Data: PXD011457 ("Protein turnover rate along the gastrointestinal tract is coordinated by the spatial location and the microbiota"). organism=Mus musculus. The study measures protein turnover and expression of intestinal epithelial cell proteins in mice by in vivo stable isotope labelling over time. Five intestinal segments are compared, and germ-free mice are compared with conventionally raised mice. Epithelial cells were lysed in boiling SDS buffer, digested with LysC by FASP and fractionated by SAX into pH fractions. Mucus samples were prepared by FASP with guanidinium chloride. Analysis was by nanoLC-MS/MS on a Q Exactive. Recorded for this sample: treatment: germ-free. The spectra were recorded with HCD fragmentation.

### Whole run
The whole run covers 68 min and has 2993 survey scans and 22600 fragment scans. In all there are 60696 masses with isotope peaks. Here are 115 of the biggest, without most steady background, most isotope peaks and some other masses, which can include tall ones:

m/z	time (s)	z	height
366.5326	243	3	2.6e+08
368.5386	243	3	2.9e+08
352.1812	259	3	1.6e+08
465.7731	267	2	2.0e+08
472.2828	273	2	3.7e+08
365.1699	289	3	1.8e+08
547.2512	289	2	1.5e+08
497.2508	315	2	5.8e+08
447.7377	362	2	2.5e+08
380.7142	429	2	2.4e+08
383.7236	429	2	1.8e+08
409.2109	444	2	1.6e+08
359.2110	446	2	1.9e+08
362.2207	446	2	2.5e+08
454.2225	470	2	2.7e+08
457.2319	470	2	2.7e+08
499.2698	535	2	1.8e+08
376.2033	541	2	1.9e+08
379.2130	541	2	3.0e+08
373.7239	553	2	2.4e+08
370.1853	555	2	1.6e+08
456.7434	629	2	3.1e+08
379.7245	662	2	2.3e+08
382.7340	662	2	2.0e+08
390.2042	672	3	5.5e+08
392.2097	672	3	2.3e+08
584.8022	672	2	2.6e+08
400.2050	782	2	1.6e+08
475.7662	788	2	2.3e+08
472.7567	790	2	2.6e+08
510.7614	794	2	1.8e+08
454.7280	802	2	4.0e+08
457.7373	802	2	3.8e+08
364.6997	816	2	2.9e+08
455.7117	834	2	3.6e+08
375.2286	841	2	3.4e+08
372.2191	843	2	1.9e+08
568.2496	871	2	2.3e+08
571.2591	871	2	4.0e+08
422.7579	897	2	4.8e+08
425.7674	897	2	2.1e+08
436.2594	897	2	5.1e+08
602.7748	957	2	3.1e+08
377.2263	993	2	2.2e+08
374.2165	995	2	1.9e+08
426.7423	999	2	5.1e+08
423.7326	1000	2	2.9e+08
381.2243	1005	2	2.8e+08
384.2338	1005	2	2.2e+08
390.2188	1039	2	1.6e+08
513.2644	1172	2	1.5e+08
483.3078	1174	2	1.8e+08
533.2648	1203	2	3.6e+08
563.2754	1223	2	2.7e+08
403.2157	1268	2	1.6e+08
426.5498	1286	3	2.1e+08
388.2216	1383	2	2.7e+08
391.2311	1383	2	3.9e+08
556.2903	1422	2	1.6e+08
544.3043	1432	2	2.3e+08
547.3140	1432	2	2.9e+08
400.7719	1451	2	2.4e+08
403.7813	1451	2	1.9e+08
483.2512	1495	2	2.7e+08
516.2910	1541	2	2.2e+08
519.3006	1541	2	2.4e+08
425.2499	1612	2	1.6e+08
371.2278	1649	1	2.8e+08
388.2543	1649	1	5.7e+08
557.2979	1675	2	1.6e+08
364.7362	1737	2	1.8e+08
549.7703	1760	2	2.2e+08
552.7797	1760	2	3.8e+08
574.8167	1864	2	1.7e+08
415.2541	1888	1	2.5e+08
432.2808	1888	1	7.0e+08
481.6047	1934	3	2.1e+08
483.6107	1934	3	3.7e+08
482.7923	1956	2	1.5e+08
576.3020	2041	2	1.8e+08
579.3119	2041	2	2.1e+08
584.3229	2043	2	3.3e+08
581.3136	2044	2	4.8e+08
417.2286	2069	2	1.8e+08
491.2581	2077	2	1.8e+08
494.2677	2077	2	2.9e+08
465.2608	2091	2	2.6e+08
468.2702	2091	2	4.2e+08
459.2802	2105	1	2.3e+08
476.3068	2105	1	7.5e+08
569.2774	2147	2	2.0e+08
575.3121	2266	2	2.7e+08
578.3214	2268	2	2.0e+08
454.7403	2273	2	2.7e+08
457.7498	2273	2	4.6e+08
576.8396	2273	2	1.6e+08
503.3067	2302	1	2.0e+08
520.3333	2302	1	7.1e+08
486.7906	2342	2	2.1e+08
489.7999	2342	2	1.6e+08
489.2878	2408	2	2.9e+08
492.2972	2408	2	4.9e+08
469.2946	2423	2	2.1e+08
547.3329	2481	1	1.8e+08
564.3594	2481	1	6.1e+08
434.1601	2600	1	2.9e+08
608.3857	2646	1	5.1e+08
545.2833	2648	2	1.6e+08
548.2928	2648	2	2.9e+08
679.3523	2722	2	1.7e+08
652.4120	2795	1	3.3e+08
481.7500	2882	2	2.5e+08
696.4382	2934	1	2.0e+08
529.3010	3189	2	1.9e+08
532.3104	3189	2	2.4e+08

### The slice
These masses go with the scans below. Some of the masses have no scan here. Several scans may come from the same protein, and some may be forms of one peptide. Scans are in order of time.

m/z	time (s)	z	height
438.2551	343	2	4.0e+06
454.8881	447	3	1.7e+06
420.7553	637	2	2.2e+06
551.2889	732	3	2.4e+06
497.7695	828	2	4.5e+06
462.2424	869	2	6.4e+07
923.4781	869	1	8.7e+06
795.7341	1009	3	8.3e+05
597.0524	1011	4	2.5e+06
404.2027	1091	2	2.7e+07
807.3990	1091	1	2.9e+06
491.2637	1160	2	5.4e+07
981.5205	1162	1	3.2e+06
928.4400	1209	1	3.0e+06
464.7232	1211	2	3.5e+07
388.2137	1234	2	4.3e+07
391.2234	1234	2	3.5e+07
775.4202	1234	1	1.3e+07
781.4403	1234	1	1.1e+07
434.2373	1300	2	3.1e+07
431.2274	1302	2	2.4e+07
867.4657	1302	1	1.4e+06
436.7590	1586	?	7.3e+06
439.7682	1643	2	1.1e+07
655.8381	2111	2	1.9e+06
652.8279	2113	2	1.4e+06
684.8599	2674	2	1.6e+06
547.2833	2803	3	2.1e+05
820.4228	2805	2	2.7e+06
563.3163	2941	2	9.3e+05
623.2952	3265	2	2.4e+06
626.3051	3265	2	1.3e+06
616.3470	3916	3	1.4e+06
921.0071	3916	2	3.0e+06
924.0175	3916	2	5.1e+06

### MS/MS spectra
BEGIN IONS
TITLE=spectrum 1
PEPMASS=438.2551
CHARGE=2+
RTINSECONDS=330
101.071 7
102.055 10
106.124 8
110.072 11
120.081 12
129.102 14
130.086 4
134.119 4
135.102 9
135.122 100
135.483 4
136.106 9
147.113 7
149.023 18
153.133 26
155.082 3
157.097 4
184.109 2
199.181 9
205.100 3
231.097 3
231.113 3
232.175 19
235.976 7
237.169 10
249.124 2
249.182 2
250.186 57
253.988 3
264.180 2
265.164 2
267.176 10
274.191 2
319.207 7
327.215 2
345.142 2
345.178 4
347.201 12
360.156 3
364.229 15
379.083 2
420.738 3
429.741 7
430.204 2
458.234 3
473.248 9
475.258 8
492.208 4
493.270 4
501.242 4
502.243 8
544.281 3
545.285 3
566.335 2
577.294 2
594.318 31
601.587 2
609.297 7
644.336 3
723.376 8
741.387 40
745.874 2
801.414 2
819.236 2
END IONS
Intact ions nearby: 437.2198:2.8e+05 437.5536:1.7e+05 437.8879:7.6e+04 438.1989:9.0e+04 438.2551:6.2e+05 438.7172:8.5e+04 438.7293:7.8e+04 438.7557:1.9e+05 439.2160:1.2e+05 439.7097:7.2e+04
Possible sequences:
- K(+6)FTENPK(+6), probability 99%
Protein: Hydroxyacyl-coenzyme A dehydrogenase, mitochondrial (Hadh, Q61425)
Annotation: 153.13 -> y1, 250.19 -> y2, 364.23 -> y3, 493.27 -> y4, 594.32 -> y5, 741.39 -> y6, 723.38 -> b6, 135.12 -> y1-18, 136.11 -> y1-17, 232.18 -> y2-18, 347.20 -> y3-17, 475.26 -> y4-18, 577.29 -> y5-17, 264.18 -> b2-18, 265.16 -> b2-17, 609.30 -> b5-17, 429.74 -> parent-17(2+), 231.10 -> int TE, 231.11 -> int FT-18, 249.12 -> int FT, 345.14 -> int TEN, 492.21 -> int FTEN, 102.06 -> imm(E), 120.08 -> imm(F)

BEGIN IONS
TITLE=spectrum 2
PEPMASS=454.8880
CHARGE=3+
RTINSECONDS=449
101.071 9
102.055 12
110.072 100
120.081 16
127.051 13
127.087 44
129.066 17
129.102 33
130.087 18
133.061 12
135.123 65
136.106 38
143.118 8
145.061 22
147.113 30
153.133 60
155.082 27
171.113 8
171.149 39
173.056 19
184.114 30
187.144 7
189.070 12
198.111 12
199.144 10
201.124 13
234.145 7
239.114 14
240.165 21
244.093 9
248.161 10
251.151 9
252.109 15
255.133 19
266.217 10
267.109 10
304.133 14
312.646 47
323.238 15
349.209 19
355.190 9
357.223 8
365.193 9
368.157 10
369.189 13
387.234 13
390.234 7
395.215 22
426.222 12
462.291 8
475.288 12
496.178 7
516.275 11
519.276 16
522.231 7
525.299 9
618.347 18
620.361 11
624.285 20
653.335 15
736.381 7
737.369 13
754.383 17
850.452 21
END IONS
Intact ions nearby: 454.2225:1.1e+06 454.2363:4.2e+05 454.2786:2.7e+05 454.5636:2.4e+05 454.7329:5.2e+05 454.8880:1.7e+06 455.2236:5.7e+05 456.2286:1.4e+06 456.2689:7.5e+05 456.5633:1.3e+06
Possible sequences:
- RTHNDIIHNEN, probability 99%
Protein: Ezrin (Ezr, P26040)
Annotation: 133.06 -> y1, 395.22 -> b3, 198.11 -> b3(2+), 255.13 -> b4(2+), 624.29 -> b5, 312.65 -> b5(2+), 737.37 -> b6, 369.19 -> b6(2+), 850.45 -> b7, 244.09 -> y2-18, 496.18 -> y4-17, 304.13 -> b5-17(2+), 365.19 -> int IHN, 102.06 -> imm(E), 110.07 -> imm(H)

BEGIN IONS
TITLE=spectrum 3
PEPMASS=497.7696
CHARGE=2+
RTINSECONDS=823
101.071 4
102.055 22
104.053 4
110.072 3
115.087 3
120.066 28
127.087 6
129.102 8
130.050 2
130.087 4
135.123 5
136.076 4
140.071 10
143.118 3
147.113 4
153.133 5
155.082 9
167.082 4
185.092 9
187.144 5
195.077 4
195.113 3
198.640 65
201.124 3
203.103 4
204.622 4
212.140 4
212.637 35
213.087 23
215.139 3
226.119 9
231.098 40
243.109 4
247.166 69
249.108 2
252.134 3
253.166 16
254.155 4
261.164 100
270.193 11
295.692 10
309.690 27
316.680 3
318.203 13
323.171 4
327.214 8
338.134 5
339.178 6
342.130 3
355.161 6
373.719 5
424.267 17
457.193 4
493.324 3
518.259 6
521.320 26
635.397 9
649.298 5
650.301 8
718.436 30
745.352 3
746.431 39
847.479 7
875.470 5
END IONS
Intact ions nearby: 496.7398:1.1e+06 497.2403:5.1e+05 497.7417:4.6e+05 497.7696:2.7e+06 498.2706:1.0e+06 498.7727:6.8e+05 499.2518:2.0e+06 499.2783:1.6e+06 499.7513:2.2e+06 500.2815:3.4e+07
Possible sequences:
- LRGPPPQET, probability 99%
Protein: Isoform 2 of Myosin-11 (Myh11, O08638-2)
Annotation: 120.07 -> y1, 249.11 -> y2, 270.19 -> b2, 327.21 -> b3, 424.27 -> b4, 212.64 -> b4(2+), 521.32 -> b5, 261.16 -> b5(2+), 309.69 -> b6(2+), 746.43 -> b7, 373.72 -> b7(2+), 875.47 -> b8, 102.06 -> y1-18, 231.10 -> y2-18, 457.19 -> y4-17, 253.17 -> b2-17, 493.32 -> a5, 718.44 -> a7, 847.48 -> a8, 127.09 -> int GP-28, 155.08 -> int GP, 195.11 -> int PP, 226.12 -> int PQ, 252.13 -> int GPP, 323.17 -> int PPQ, 355.16 -> int PQE, 101.07 -> imm(Q)

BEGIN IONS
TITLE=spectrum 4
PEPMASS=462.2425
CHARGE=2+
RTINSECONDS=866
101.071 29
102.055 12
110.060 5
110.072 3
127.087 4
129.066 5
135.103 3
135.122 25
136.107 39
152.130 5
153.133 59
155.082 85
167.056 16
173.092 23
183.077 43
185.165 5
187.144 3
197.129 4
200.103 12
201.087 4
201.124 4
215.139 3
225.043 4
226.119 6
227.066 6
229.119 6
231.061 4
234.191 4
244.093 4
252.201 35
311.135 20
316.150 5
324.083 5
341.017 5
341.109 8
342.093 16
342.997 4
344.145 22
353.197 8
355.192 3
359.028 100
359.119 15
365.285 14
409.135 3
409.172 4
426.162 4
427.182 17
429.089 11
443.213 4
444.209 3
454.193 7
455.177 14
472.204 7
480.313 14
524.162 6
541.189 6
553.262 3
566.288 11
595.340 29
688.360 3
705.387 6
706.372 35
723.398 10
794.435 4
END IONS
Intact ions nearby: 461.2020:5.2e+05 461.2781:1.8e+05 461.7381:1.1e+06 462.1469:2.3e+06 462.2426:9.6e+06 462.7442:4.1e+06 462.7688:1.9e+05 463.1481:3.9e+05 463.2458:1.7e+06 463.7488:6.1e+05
Possible sequences:
- EAQDDLVK(+6), probability 99%
Protein: Ezrin (Ezr, P26040)
Annotation: 153.13 -> y1, 252.20 -> y2, 365.29 -> y3, 480.31 -> y4, 595.34 -> y5, 723.40 -> y6, 794.44 -> y7, 201.09 -> b2, 135.12 -> y1-18, 136.11 -> y1-17, 234.19 -> y2-18, 705.39 -> y6-18, 706.37 -> y6-17, 353.20 -> y6-18(2+), 183.08 -> b2-18, 311.14 -> b3-18, 426.16 -> b4-18, 541.19 -> b5-18, 102.06 -> a1, 173.09 -> a2, 200.10 -> int AQ, 201.12 -> int DL-28, 229.12 -> int DL, 231.06 -> int DD, 244.09 -> int QD, 344.15 -> int DDL, 359.12 -> int QDD, 443.21 -> int DDLV, 472.20 -> int QDDL, 101.07 -> imm(Q)

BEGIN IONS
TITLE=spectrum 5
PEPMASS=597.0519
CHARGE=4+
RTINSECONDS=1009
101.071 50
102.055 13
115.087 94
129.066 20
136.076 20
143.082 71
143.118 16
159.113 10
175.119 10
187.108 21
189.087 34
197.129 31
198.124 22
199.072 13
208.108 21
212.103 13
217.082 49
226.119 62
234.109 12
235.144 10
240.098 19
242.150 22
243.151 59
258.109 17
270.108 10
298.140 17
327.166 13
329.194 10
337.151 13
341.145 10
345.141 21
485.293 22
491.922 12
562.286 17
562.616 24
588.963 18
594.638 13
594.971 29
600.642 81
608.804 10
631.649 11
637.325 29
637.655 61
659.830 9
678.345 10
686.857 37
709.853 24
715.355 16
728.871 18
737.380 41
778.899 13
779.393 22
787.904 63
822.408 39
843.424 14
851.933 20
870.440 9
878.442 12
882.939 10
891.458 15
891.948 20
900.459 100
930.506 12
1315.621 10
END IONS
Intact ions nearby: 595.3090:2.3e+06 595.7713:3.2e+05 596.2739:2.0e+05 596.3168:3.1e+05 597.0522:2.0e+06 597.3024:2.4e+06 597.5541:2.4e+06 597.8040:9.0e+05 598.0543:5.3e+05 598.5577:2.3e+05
Possible sequences:
- AAVSEQPQTTGGSQATTREPRGR, probability 90%
Protein: Ladinin-1 (Lad1, P57016)
Annotation: 175.12 -> y1, 485.29 -> y4, 243.15 -> y4(2+), 686.86 -> y13(2+), 737.38 -> y14(2+), 491.92 -> y14(3+), 787.90 -> y15(2+), 851.93 -> y16(2+), 900.46 -> y17(2+), 600.64 -> y17(3+), 715.36 -> y20(3+), 143.08 -> b2, 242.15 -> b3, 678.35 -> y13-17(2+), 728.87 -> y14-17(2+), 778.90 -> y15-18(2+), 779.39 -> y15-17(2+), 843.42 -> y16-17(2+), 891.46 -> y17-18(2+), 891.95 -> y17-17(2+), 115.09 -> a2, 159.11 -> int VS-28, 187.11 -> int VS, 189.09 -> int SE-28, 198.12 -> int QP-28, 199.07 -> int SE-18, 217.08 -> int SE, 226.12 -> int QP, 240.10 -> int EQ-18, 258.11 -> int EQ, 327.17 -> int PQT, 345.14 -> int SEQ, 101.07 -> imm(Q), 102.06 -> imm(E)

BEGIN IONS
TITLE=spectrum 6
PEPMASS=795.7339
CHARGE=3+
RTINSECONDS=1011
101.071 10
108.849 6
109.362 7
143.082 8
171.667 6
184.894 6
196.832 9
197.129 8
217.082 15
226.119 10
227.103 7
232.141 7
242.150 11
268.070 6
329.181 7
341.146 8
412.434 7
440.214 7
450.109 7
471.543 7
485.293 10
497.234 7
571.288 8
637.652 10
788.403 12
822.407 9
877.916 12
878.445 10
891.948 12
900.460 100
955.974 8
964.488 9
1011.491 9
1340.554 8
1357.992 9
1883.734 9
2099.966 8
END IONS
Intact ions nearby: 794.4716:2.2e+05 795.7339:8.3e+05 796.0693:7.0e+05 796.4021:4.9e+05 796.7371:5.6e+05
Same neutral mass as scan 5, at another charge and at about the same time. The peaks in common include scan 5's b2, b3, y4 and y17(2+).
Possible sequences:
- AAVSEQPQTTGGSQATTREPRGR, probability 90%
Protein: Ladinin-1 (Lad1, P57016)
Annotation: 232.14 -> y2, 485.29 -> y4, 900.46 -> y17(2+), 964.49 -> y18(2+), 143.08 -> b2, 242.15 -> b3, 329.18 -> b4, 891.95 -> y17-17(2+), 955.97 -> y18-17(2+), 440.21 -> b5-18, 877.92 -> b18-17(2+), 217.08 -> int SE, 226.12 -> int QP, 227.10 -> int EP, 101.07 -> imm(Q)

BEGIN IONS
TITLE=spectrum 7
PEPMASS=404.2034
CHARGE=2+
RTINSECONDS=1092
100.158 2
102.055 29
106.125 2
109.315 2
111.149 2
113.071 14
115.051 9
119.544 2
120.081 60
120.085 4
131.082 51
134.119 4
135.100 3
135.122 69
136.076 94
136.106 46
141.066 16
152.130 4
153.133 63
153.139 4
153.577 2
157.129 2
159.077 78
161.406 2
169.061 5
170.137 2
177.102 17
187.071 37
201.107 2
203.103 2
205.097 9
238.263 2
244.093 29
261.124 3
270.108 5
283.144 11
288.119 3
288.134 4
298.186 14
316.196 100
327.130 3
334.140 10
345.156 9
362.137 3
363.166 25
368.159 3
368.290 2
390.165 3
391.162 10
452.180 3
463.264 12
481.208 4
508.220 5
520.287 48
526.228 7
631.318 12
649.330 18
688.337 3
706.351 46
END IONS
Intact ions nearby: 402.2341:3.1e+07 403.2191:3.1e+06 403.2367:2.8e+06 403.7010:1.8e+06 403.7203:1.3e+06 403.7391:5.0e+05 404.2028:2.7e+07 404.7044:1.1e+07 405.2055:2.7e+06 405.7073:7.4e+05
Possible sequences:
- TGEGFYK(+6), probability 99%
Protein: Hydroxyacyl-coenzyme A dehydrogenase, mitochondrial (Hadh, Q61425)
Annotation: 153.13 -> y1, 316.20 -> y2, 463.26 -> y3, 520.29 -> y4, 649.33 -> y5, 706.35 -> y6, 159.08 -> b2, 288.12 -> b3, 135.12 -> y1-18, 136.11 -> y1-17, 298.19 -> y2-18, 631.32 -> y5-18, 688.34 -> y6-18, 141.07 -> b2-18, 270.11 -> b3-18, 327.13 -> b4-18, 131.08 -> a2, 169.06 -> int GE-18, 177.10 -> int GF-28, 187.07 -> int GE, 205.10 -> int GF, 244.09 -> int GEG, 334.14 -> int EGF, 368.16 -> int GFY, 391.16 -> int GEGF, 102.06 -> imm(E), 120.08 -> imm(F), 136.08 -> imm(Y)

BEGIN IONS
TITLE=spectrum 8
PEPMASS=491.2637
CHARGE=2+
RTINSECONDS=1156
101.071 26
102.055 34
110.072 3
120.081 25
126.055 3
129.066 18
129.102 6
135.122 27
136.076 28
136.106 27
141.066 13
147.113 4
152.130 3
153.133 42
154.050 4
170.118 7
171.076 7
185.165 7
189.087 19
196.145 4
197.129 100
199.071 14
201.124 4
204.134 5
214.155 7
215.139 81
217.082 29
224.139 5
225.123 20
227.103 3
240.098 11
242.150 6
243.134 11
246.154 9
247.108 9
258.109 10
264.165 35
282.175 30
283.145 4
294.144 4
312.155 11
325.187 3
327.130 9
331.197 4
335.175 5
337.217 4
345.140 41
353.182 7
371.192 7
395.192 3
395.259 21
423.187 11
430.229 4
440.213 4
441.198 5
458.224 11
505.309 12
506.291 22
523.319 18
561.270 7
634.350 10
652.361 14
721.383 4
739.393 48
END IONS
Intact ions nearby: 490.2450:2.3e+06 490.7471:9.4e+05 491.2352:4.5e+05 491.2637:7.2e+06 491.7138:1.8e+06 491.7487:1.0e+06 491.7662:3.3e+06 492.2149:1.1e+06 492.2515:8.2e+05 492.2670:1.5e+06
Possible sequences:
- ELSEQIEK(+6), probability 99%
Protein: Ezrin (Ezr, P26040)
Annotation: 153.13 -> y1, 282.18 -> y2, 395.26 -> y3, 523.32 -> y4, 652.36 -> y5, 739.39 -> y6, 243.13 -> b2, 135.12 -> y1-18, 136.11 -> y1-17, 264.17 -> y2-18, 505.31 -> y4-18, 506.29 -> y4-17, 634.35 -> y5-18, 721.38 -> y6-18, 225.12 -> b2-18, 312.16 -> b3-18, 441.20 -> b4-18, 102.06 -> a1, 215.14 -> a2, 189.09 -> int SE-28, 199.07 -> int SE-18, 201.12 -> int LS, 214.16 -> int QI-28, 217.08 -> int SE, 240.10 -> int EQ-18, 242.15 -> int QI, 258.11 -> int EQ, 327.13 -> int SEQ-18, 345.14 -> int SEQ, 353.18 -> int EQI-18, 371.19 -> int EQI, 458.22 -> int LSEQ, 101.07 -> imm(Q)

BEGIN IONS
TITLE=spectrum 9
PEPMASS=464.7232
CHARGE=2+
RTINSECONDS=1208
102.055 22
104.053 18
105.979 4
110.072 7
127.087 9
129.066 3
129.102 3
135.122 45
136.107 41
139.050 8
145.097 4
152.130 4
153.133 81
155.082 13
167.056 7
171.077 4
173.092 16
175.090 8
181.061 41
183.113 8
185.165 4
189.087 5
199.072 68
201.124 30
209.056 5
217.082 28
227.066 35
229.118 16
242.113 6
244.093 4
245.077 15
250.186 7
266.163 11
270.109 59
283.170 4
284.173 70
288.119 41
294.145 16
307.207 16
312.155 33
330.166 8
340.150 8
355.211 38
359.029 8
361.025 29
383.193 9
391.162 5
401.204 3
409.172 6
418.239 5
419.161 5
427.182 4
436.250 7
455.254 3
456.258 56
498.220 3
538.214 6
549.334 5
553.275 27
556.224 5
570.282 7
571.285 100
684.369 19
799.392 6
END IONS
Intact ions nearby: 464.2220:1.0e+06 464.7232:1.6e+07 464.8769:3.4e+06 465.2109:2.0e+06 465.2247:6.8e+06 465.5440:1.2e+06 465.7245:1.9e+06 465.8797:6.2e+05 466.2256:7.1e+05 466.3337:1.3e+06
Possible sequences:
- EDIDTAMK(+6), probability 99%
Protein: Hydroxyacyl-coenzyme A dehydrogenase, mitochondrial (Hadh, Q61425)
Annotation: 153.13 -> y1, 284.17 -> y2, 355.21 -> y3, 456.26 -> y4, 571.29 -> y5, 684.37 -> y6, 799.39 -> y7, 245.08 -> b2, 135.12 -> y1-18, 136.11 -> y1-17, 266.16 -> y2-18, 553.28 -> y5-18, 227.07 -> b2-18, 340.15 -> b3-18, 556.22 -> b5-18, 102.06 -> a1, 217.08 -> a2, 330.17 -> a3, 145.10 -> int TA-28, 155.08 -> int TA-18, 173.09 -> int TA, 201.12 -> int DI-28, 229.12 -> int DI, 270.11 -> int DTA-18, 288.12 -> int DTA, 401.20 -> int IDTA, 419.16 -> int DTAM, 104.05 -> imm(M)

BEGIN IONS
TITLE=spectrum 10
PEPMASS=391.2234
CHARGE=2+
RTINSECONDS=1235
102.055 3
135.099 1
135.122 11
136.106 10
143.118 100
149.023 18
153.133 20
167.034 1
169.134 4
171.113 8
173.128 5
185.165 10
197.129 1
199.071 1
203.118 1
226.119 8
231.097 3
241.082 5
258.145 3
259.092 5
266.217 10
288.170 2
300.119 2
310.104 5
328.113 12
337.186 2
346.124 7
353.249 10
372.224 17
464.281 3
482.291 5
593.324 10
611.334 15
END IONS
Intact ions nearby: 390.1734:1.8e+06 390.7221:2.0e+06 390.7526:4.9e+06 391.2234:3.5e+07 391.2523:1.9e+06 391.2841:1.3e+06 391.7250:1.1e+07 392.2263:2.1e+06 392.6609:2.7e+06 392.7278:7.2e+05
Possible sequences:
- GIEESLK(+6), probability 99%
Protein: Hydroxyacyl-coenzyme A dehydrogenase, mitochondrial (Hadh, Q61425)
Annotation: 153.13 -> y1, 266.22 -> y2, 353.25 -> y3, 482.29 -> y4, 611.33 -> y5, 171.11 -> b2, 135.12 -> y1-18, 136.11 -> y1-17, 464.28 -> y4-18, 593.32 -> y5-18, 143.12 -> a2, 231.10 -> int EE-28, 241.08 -> int EE-18, 259.09 -> int EE, 328.11 -> int EES-18, 346.12 -> int EES, 102.06 -> imm(E)

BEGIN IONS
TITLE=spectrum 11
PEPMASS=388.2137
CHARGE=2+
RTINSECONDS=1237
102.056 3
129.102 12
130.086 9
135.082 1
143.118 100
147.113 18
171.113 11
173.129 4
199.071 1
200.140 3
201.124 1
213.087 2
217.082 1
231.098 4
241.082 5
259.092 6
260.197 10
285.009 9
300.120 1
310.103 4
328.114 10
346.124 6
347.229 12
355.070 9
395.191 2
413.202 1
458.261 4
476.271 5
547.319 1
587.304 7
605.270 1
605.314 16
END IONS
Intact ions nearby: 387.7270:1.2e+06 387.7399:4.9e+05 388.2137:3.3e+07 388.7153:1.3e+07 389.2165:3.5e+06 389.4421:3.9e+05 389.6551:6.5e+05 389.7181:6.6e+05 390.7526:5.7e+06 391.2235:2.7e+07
Compared with scan 10, this peptide measures about 6.02 Da lighter. Shared peaks include that scan's b2. Moved by the same mass: that scan's y1 to 147.11, y2 to 260.20, y3 to 347.23, y4 to 476.27, y5 to 605.31.
Possible sequences:
- GIEESLK, probability 98%
Protein: Hydroxyacyl-coenzyme A dehydrogenase, mitochondrial (Hadh, Q61425)
Annotation: 147.11 -> y1, 260.20 -> y2, 347.23 -> y3, 476.27 -> y4, 605.31 -> y5, 171.11 -> b2, 129.10 -> y1-18, 130.09 -> y1-17, 458.26 -> y4-18, 587.30 -> y5-18, 143.12 -> a2, 173.13 -> int SL-28, 199.07 -> int ES-18, 201.12 -> int SL, 217.08 -> int ES, 231.10 -> int EE-28, 241.08 -> int EE-18, 259.09 -> int EE, 328.11 -> int EES-18, 346.12 -> int EES, 102.06 -> imm(E)

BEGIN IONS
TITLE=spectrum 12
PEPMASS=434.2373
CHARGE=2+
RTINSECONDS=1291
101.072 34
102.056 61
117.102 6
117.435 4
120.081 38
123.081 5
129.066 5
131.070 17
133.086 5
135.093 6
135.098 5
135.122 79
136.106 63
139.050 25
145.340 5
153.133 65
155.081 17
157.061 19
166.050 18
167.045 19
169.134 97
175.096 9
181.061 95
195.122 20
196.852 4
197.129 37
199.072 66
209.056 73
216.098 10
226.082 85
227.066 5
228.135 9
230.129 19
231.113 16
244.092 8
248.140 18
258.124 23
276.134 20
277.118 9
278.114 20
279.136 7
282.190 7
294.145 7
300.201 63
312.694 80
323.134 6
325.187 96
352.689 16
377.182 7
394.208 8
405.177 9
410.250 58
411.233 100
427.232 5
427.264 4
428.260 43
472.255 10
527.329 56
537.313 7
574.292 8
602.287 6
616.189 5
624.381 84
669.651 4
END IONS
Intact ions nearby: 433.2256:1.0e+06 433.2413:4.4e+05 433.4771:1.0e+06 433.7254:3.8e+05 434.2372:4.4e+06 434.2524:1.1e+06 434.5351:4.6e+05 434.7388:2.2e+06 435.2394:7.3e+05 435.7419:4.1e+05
Possible sequences:
- ENPVQFK(+6), probability 99%
Protein: Ezrin (Ezr, P26040)
Annotation: 153.13 -> y1, 300.20 -> y2, 428.26 -> y3, 527.33 -> y4, 624.38 -> y5, 312.69 -> y5(2+), 244.09 -> b2, 135.12 -> y1-18, 136.11 -> y1-17, 282.19 -> y2-18, 410.25 -> y3-18, 411.23 -> y3-17, 226.08 -> b2-18, 227.07 -> b2-17, 323.13 -> b3-18, 102.06 -> a1, 216.10 -> a2, 169.13 -> int PV-28, 197.13 -> int PV, 228.14 -> int VQ, 248.14 -> int QF-28, 276.13 -> int QF, 325.19 -> int PVQ, 472.26 -> int PVQF, 101.07 -> imm(Q), 120.08 -> imm(F)

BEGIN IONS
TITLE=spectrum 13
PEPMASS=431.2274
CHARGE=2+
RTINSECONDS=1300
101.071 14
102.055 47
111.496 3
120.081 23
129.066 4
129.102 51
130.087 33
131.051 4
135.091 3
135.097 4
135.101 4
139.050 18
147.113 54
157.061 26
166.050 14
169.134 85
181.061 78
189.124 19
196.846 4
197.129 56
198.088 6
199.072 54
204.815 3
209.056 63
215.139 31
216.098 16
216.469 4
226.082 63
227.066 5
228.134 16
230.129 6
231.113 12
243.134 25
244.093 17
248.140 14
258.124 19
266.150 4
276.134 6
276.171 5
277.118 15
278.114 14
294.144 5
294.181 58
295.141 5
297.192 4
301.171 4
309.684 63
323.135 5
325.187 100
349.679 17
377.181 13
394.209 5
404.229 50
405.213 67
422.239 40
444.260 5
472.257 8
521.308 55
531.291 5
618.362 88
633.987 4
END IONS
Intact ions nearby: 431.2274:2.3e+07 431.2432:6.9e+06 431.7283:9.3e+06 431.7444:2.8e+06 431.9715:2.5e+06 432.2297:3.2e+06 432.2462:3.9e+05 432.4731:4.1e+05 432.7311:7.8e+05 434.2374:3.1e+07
Compared with scan 12, the neutral mass is about 6.02 Da lighter. Recurring here: scan 12's b2. Moved by the same mass: that scan's y1 to 147.11, y2 to 294.18, y3 to 422.24, y4 to 521.31, y5 to 618.36.
Possible sequences:
- ENPVQFK, probability 98%
Protein: Ezrin (Ezr, P26040)
Annotation: 147.11 -> y1, 294.18 -> y2, 422.24 -> y3, 521.31 -> y4, 618.36 -> y5, 309.68 -> y5(2+), 244.09 -> b2, 129.10 -> y1-18, 130.09 -> y1-17, 276.17 -> y2-18, 404.23 -> y3-18, 405.21 -> y3-17, 301.17 -> y5-17(2+), 226.08 -> b2-18, 227.07 -> b2-17, 323.14 -> b3-18, 102.06 -> a1, 216.10 -> a2, 169.13 -> int PV-28, 197.13 -> int PV, 228.13 -> int VQ, 248.14 -> int QF-28, 276.13 -> int QF, 325.19 -> int PVQ, 472.26 -> int PVQF, 101.07 -> imm(Q), 120.08 -> imm(F)

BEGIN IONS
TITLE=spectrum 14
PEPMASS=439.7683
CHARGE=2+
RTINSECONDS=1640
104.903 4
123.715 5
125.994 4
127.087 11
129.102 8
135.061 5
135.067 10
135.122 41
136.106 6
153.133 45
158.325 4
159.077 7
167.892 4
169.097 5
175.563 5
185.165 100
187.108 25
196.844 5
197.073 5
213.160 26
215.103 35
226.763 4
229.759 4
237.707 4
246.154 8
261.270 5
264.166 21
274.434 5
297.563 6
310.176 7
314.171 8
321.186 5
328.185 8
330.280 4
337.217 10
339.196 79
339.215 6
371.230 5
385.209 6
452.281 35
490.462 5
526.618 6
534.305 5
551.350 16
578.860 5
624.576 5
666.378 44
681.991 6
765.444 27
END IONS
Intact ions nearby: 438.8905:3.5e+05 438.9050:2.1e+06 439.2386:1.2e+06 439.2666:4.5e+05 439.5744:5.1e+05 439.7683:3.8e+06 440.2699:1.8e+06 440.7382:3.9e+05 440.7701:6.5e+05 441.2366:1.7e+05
Possible sequences:
- IVDVIGEK(+6), probability 99%
Protein: cAMP-dependent protein kinase type II-alpha regulatory subunit (Prkar2a, P12367)
Annotation: 153.13 -> y1, 339.20 -> y3, 452.28 -> y4, 551.35 -> y5, 666.38 -> y6, 765.44 -> y7, 213.16 -> b2, 328.19 -> b3, 135.12 -> y1-18, 136.11 -> y1-17, 264.17 -> y2-18, 321.19 -> y3-18, 310.18 -> b3-18, 185.17 -> a2, 187.11 -> int VD-28, 215.10 -> int VD, 314.17 -> int VDV, 385.21 -> int DVIG

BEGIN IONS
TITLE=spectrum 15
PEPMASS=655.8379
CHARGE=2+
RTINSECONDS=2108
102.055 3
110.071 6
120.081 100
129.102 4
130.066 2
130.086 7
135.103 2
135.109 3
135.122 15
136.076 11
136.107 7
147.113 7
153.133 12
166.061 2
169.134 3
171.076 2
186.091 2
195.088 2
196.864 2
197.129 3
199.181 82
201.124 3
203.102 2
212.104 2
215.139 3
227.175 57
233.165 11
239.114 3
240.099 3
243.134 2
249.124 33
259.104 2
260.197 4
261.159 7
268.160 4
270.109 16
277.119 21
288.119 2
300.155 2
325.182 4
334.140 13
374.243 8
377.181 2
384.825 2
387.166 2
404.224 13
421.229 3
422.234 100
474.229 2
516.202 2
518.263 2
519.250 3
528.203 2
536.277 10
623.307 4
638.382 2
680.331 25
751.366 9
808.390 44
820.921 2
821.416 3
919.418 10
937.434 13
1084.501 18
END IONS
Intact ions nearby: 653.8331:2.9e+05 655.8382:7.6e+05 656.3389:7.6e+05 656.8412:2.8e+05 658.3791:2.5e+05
Possible sequences:
- LLFEGAGSNPGDK(+6), probability 99%
Protein: V-type proton ATPase subunit d 1 (Atp6v0d1, P51863)
Annotation: 153.13 -> y1, 268.16 -> y2, 325.18 -> y3, 422.23 -> y4, 536.28 -> y5, 623.31 -> y6, 680.33 -> y7, 751.37 -> y8, 808.39 -> y9, 937.43 -> y10, 1084.50 -> y11, 227.18 -> b2, 374.24 -> b3, 135.12 -> y1-18, 136.11 -> y1-17, 404.22 -> y4-18, 518.26 -> y5-18, 519.25 -> y5-17, 919.42 -> y10-18, 199.18 -> a2, 212.10 -> int NP, 233.17 -> int LF-28, 249.12 -> int FE-28, 259.10 -> int GSN, 261.16 -> int LF, 270.11 -> int PGD, 277.12 -> int FE, 334.14 -> int FEG, 102.06 -> imm(E), 120.08 -> imm(F)

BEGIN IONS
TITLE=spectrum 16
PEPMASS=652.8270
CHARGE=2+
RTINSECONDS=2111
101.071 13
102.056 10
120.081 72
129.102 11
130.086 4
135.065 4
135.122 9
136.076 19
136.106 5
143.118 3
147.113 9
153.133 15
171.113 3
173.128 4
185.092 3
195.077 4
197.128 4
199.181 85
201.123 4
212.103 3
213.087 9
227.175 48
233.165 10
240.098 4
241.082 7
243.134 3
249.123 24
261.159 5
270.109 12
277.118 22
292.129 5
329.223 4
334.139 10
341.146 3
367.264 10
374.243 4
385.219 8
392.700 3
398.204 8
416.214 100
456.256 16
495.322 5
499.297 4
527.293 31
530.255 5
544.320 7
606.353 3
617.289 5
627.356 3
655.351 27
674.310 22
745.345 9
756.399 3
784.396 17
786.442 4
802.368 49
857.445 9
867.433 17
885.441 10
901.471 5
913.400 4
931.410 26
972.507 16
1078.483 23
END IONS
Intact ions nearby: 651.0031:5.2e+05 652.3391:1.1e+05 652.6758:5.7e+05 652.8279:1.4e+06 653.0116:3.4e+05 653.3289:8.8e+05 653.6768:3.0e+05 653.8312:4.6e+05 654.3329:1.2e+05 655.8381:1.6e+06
Against scan 15, this peptide measures about 6.02 Da lighter. The peaks in common include scan 15's b2 and b3. Moved by the same mass: that scan's y1 to 147.11, y4 to 416.21, y5 to 530.26, y6 to 617.29, y7 to 674.31.
Possible sequences:
- LLFEGAGSNPGDK, probability 99%
Protein: V-type proton ATPase subunit d 1 (Atp6v0d1, P51863)
Annotation: 147.11 -> y1, 416.21 -> y4, 530.26 -> y5, 617.29 -> y6, 674.31 -> y7, 745.35 -> y8, 802.37 -> y9, 931.41 -> y10, 1078.48 -> y11, 227.18 -> b2, 374.24 -> b3, 129.10 -> y1-18, 130.09 -> y1-17, 398.20 -> y4-18, 913.40 -> y10-18, 199.18 -> a2, 212.10 -> int NP, 233.17 -> int LF-28, 249.12 -> int FE-28, 261.16 -> int LF, 270.11 -> int PGD, 277.12 -> int FE, 334.14 -> int FEG, 102.06 -> imm(E), 120.08 -> imm(F)

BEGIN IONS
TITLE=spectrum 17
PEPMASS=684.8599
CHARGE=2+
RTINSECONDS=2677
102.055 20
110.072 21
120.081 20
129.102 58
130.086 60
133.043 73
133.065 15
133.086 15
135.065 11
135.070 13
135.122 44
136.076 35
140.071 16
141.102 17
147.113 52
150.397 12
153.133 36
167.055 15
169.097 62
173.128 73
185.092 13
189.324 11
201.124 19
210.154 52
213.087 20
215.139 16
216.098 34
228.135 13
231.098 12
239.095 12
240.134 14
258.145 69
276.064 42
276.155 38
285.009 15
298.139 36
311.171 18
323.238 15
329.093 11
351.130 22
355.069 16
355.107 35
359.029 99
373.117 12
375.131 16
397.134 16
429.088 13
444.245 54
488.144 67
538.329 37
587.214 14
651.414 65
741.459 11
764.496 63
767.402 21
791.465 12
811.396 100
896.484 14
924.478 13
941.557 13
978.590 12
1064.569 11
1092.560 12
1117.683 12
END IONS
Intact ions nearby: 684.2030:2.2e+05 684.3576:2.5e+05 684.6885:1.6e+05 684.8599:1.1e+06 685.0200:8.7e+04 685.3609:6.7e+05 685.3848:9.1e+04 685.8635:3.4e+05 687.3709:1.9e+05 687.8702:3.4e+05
Possible sequences:
- ETC(cam)DVIINTLGK(+6), probability 99%
Protein: Polymeric immunoglobulin receptor (Pigr, O70570)
Annotation: 153.13 -> y1, 210.15 -> y2, 323.24 -> y3, 538.33 -> y5, 651.41 -> y6, 764.50 -> y7, 978.59 -> y9, 231.10 -> b2, 135.12 -> y1-18, 213.09 -> b2-18, 373.12 -> b3-18, 488.14 -> b4-18, 587.21 -> b5-18, 102.06 -> a1, 375.13 -> int C(cam)DV, 133.04 -> imm(C(cam))

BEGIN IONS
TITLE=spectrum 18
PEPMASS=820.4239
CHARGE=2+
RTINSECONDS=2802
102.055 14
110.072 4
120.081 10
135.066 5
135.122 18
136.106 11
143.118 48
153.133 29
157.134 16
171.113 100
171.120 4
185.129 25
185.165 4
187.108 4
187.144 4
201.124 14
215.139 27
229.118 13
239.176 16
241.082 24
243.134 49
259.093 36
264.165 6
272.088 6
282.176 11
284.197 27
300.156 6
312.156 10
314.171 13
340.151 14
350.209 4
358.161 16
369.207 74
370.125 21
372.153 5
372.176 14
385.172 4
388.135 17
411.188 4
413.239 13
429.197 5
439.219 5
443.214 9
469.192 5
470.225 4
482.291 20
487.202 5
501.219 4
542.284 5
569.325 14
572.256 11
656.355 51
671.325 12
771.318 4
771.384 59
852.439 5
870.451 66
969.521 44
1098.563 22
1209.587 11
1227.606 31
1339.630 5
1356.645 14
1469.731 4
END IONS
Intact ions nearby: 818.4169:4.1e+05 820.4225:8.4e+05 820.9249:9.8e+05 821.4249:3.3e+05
Possible sequences:
- VALEEEVVDSSISEK(+6), probability 99%
Protein: Polymeric immunoglobulin receptor (Pigr, O70570)
Annotation: 153.13 -> y1, 282.18 -> y2, 369.21 -> y3, 482.29 -> y4, 569.33 -> y5, 656.36 -> y6, 771.38 -> y7, 870.45 -> y8, 969.52 -> y9, 1098.56 -> y10, 1227.61 -> y11, 1356.65 -> y12, 1469.73 -> y13, 171.11 -> b2, 284.20 -> b3, 413.24 -> b4, 542.28 -> b5, 671.33 -> b6, 135.12 -> y1-18, 136.11 -> y1-17, 264.17 -> y2-18, 852.44 -> y8-18, 1209.59 -> y11-18, 1339.63 -> y12-17, 143.12 -> a2, 157.13 -> int AL-28, 185.13 -> int AL, 201.12 -> int SI, 215.14 -> int LE-28, 229.12 -> int EV, 241.08 -> int EE-18, 243.13 -> int LE, 259.09 -> int EE, 314.17 -> int ALE, 340.15 -> int EEV-18, 358.16 -> int EEV, 370.13 -> int EEE-18, 372.18 -> int LEE, 388.14 -> int EEE, 443.21 -> int ALEE, 487.20 -> int EEEV, 501.22 -> int LEEE, 102.06 -> imm(E)

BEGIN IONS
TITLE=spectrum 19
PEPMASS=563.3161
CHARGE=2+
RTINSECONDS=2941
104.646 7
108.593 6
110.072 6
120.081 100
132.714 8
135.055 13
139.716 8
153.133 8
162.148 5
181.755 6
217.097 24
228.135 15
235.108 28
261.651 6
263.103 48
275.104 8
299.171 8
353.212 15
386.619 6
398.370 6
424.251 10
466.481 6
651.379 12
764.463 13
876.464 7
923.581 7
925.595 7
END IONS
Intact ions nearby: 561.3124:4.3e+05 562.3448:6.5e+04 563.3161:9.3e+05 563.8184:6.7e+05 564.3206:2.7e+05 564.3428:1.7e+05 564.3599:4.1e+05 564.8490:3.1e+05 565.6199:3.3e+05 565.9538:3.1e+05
Possible sequences:
- FDVINLAAEK(+6), probability 99%
Protein: 5'-AMP-activated protein kinase subunit gamma-1 (Prkag1, O54950) (or a close relative)
Annotation: 153.13 -> y1, 353.21 -> y3, 424.25 -> y4, 651.38 -> y6, 764.46 -> y7, 263.10 -> b2, 235.11 -> a2, 228.14 -> int IN, 299.17 -> int NLA, 120.08 -> imm(F)

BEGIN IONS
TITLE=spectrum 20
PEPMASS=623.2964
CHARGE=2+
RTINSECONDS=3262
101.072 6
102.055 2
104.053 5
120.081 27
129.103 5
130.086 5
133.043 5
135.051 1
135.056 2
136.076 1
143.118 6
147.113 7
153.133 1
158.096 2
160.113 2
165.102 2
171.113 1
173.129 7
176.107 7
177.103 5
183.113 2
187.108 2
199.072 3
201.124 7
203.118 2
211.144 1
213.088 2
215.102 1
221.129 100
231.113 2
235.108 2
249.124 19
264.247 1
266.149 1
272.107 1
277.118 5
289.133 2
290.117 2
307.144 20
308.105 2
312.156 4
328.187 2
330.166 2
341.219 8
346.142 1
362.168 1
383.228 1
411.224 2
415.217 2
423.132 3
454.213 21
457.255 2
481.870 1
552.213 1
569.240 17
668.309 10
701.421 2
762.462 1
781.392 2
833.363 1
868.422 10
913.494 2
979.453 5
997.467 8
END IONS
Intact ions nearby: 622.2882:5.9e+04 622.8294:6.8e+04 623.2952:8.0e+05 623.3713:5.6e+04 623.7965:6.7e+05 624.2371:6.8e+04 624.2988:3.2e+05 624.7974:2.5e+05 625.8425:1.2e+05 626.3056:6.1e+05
Possible sequences:
- TFESLVDFC(cam)K, probability 99%
Protein: Hydroxyacyl-coenzyme A dehydrogenase, mitochondrial (Hadh, Q61425)
Annotation: 147.11 -> y1, 307.14 -> y2, 454.21 -> y3, 569.24 -> y4, 668.31 -> y5, 781.39 -> y6, 868.42 -> y7, 997.47 -> y8, 249.12 -> b2, 129.10 -> y1-18, 130.09 -> y1-17, 289.13 -> y2-18, 290.12 -> y2-17, 552.21 -> y4-17, 979.45 -> y8-18, 231.11 -> b2-18, 221.13 -> a2, 173.13 -> int SL-28, 183.11 -> int SL-18, 187.11 -> int VD-28, 201.12 -> int SL, 215.10 -> int VD, 277.12 -> int FE, 308.11 -> int FC(cam), 312.16 -> int ESL-18, 328.19 -> int LVD, 330.17 -> int ESL, 362.17 -> int VDF, 415.22 -> int SLVD, 423.13 -> int DFC(cam), 102.06 -> imm(E), 120.08 -> imm(F), 133.04 -> imm(C(cam))

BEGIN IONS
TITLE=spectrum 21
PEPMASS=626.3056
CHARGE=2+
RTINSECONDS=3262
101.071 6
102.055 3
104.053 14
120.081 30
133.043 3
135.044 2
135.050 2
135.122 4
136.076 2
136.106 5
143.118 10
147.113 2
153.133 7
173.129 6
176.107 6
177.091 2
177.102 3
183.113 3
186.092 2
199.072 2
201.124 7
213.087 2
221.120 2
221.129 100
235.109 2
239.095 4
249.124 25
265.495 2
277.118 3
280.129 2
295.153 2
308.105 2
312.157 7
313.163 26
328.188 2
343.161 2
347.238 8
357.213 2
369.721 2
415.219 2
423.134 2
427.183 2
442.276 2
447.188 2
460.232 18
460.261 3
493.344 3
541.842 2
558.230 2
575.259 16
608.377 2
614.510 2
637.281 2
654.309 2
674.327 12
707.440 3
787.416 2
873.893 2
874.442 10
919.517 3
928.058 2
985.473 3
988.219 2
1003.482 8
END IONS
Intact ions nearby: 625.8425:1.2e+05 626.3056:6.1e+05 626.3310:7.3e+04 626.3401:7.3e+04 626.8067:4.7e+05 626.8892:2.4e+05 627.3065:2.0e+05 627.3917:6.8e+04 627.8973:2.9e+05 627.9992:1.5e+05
Relative to scan 20, this peptide measures about 6.02 Da heavier. Recurring here: scan 20's b2. Moved by the same mass: that scan's y1 to 153.13, y2 to 313.16, y3 to 460.23, y4 to 575.26, y5 to 674.33.
Possible sequences:
- TFESLVDFC(cam)K(+6), probability 99%
Protein: Hydroxyacyl-coenzyme A dehydrogenase, mitochondrial (Hadh, Q61425)
Annotation: 153.13 -> y1, 313.16 -> y2, 460.23 -> y3, 575.26 -> y4, 674.33 -> y5, 787.42 -> y6, 874.44 -> y7, 1003.48 -> y8, 249.12 -> b2, 135.12 -> y1-18, 136.11 -> y1-17, 295.15 -> y2-18, 558.23 -> y4-17, 985.47 -> y8-18, 447.19 -> b4-18, 221.13 -> a2, 173.13 -> int SL-28, 183.11 -> int SL-18, 201.12 -> int SL, 277.12 -> int FE, 308.11 -> int FC(cam), 328.19 -> int LVD, 415.22 -> int SLVD, 423.13 -> int DFC(cam), 102.06 -> imm(E), 120.08 -> imm(F), 133.04 -> imm(C(cam))

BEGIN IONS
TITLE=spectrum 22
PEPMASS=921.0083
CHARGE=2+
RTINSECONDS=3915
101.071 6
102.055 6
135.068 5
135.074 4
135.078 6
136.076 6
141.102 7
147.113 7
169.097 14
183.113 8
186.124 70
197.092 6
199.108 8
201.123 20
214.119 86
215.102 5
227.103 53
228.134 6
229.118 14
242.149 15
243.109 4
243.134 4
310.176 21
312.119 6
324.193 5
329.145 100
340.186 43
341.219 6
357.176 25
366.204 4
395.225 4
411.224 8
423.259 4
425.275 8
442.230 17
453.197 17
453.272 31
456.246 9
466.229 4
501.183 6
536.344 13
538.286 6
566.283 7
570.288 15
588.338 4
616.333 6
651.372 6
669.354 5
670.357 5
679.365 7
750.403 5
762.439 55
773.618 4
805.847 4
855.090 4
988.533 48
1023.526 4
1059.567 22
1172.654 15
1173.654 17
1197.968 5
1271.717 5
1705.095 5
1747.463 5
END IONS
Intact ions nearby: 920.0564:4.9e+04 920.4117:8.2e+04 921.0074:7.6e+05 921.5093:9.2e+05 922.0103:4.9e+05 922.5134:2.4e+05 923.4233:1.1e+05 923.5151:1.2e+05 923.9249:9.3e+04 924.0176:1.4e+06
Possible sequences:
- NVDLQVLAPEPELLYK, probability 99%
Protein: Polymeric immunoglobulin receptor (Pigr, O70570)
Annotation: 147.11 -> y1, 310.18 -> y2, 423.26 -> y3, 536.34 -> y4, 762.44 -> y6, 988.53 -> y8, 1059.57 -> y9, 1172.65 -> y10, 1271.72 -> y11, 214.12 -> b2, 329.15 -> b3, 442.23 -> b4, 570.29 -> b5, 669.35 -> b6, 197.09 -> b2-17, 312.12 -> b3-17, 186.12 -> a2, 141.10 -> int AP-28, 169.10 -> int AP, 199.11 -> int PE-28, 201.12 -> int DL-28, 215.10 -> int VD, 227.10 -> int PE, 228.13 -> int QV, 229.12 -> int DL, 242.15 -> int LQ, 243.13 -> int EL, 340.19 -> int PEL, 341.22 -> int LQV, 357.18 -> int DLQ, 411.22 -> int LAPE, 453.20 -> int PEPE, 453.27 -> int PELL, 456.25 -> int VDLQ, 566.28 -> int PEPEL, 616.33 -> int PELLY, 679.37 -> int PEPELL, 101.07 -> imm(Q), 102.06 -> imm(E), 136.08 -> imm(Y), 1173.65 -> y10 isotope

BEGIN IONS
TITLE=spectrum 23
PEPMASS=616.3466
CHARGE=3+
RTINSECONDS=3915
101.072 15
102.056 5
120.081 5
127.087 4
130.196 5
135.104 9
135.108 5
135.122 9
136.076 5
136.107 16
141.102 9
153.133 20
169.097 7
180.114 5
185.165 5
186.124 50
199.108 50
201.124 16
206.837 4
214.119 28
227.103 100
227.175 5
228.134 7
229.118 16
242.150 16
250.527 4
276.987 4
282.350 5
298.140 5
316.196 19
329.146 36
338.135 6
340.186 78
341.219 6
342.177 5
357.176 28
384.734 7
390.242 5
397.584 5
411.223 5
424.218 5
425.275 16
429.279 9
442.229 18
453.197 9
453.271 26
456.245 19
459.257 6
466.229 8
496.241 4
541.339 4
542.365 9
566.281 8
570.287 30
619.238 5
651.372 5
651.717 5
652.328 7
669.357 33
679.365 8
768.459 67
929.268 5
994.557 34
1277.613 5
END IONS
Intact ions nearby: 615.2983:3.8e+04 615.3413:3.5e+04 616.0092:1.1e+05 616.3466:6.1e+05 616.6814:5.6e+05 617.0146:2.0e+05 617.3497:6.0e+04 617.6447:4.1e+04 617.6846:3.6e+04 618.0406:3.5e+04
Relative to scan 22, the neutral mass is about 6.02 Da heavier. Recurring here: that scan's b2, b3, b4, b5 and b6. Shifted by that mass: scan 22's y1 to 153.13, y2 to 316.20, y3 to 429.28, y4 to 542.37, y6 to 768.46.
Possible sequences:
- NVDLQVLAPEPELLYK(+6), probability 99%
Protein: Polymeric immunoglobulin receptor (Pigr, O70570)
Annotation: 153.13 -> y1, 316.20 -> y2, 429.28 -> y3, 542.37 -> y4, 768.46 -> y6, 384.73 -> y6(2+), 994.56 -> y8, 214.12 -> b2, 329.15 -> b3, 442.23 -> b4, 570.29 -> b5, 669.36 -> b6, 135.12 -> y1-18, 136.11 -> y1-17, 424.22 -> b4-18, 652.33 -> b6-17, 186.12 -> a2, 141.10 -> int AP-28, 169.10 -> int AP, 199.11 -> int PE-28, 201.12 -> int DL-28, 227.10 -> int PE, 227.18 -> int LL, 228.13 -> int QV, 229.12 -> int DL, 242.15 -> int LQ, 298.14 -> int APE, 340.19 -> int PEL, 341.22 -> int LQV, 357.18 -> int DLQ, 411.22 -> int LAPE, 453.20 -> int PEPE, 453.27 -> int PELL, 456.25 -> int VDLQ, 566.28 -> int PEPEL, 679.37 -> int PEPELL, 101.07 -> imm(Q), 102.06 -> imm(E), 136.08 -> imm(Y)

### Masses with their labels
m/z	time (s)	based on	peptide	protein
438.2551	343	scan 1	K(+6)FTENPK(+6)	Hadh
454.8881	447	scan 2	RTHNDIIHNEN	Ezr
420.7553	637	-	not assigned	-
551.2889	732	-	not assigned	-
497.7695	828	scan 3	LRGPPPQET	Myh11
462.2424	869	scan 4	EAQDDLVK(+6)	Ezr
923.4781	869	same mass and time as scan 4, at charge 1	EAQDDLVK(+6)	Ezr
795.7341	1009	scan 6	AAVSEQPQTTGGSQATTREPRGR	Lad1
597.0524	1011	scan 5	AAVSEQPQTTGGSQATTREPRGR	Lad1
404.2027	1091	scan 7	TGEGFYK(+6)	Hadh
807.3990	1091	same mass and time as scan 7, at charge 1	TGEGFYK(+6)	Hadh
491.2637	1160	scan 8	ELSEQIEK(+6)	Ezr
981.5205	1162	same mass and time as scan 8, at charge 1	ELSEQIEK(+6)	Ezr
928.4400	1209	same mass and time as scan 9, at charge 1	EDIDTAMK(+6)	Hadh
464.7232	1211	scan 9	EDIDTAMK(+6)	Hadh
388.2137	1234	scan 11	GIEESLK	Hadh
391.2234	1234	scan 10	GIEESLK(+6)	Hadh
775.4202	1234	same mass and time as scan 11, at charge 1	GIEESLK	Hadh
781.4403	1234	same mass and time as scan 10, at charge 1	GIEESLK(+6)	Hadh
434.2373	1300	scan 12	ENPVQFK(+6)	Ezr
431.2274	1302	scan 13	ENPVQFK	Ezr
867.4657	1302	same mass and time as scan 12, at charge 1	ENPVQFK(+6)	Ezr
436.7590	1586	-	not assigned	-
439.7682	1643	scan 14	IVDVIGEK(+6)	Prkar2a
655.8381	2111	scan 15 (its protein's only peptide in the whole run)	LLFEGAGSNPGDK(+6)	Atp6v0d1 (rests on one peptide)
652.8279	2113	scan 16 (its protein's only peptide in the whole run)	LLFEGAGSNPGDK	Atp6v0d1 (rests on one peptide)
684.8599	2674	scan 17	ETC(cam)DVIINTLGK(+6)	Pigr
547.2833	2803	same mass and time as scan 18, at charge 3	VALEEEVVDSSISEK(+6)	Pigr
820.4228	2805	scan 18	VALEEEVVDSSISEK(+6)	Pigr
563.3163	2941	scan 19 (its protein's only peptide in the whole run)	FDVINLAAEK(+6)	Prkag1 (or a close relative) (rests on one peptide)
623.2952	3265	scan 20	TFESLVDFC(cam)K	Hadh
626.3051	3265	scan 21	TFESLVDFC(cam)K(+6)	Hadh
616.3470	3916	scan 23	NVDLQVLAPEPELLYK(+6)	Pigr
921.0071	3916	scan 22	NVDLQVLAPEPELLYK	Pigr
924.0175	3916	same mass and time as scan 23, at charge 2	NVDLQVLAPEPELLYK(+6)	Pigr

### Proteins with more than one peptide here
- Scans 1, 7, 9, 10, 11, 20 and 21: 5 peptides of Hydroxyacyl-coenzyme A dehydrogenase, mitochondrial (Hadh, Q61425). These scans cover residues 69-75, 81-87, 193-202, 242-249 and 306-312 of its 314 residues.
- Scans 2, 4, 8, 12 and 13: 4 peptides of Ezrin (Ezr, P26040). These scans cover residues 73-79, 364-371, 451-458 and 547-557 of its 586 residues.
- Scans 17, 18, 22 and 23: 3 peptides of Polymeric immunoglobulin receptor (Pigr, O70570). These scans cover residues 232-247, 276-287 and 585-599 of its 771 residues.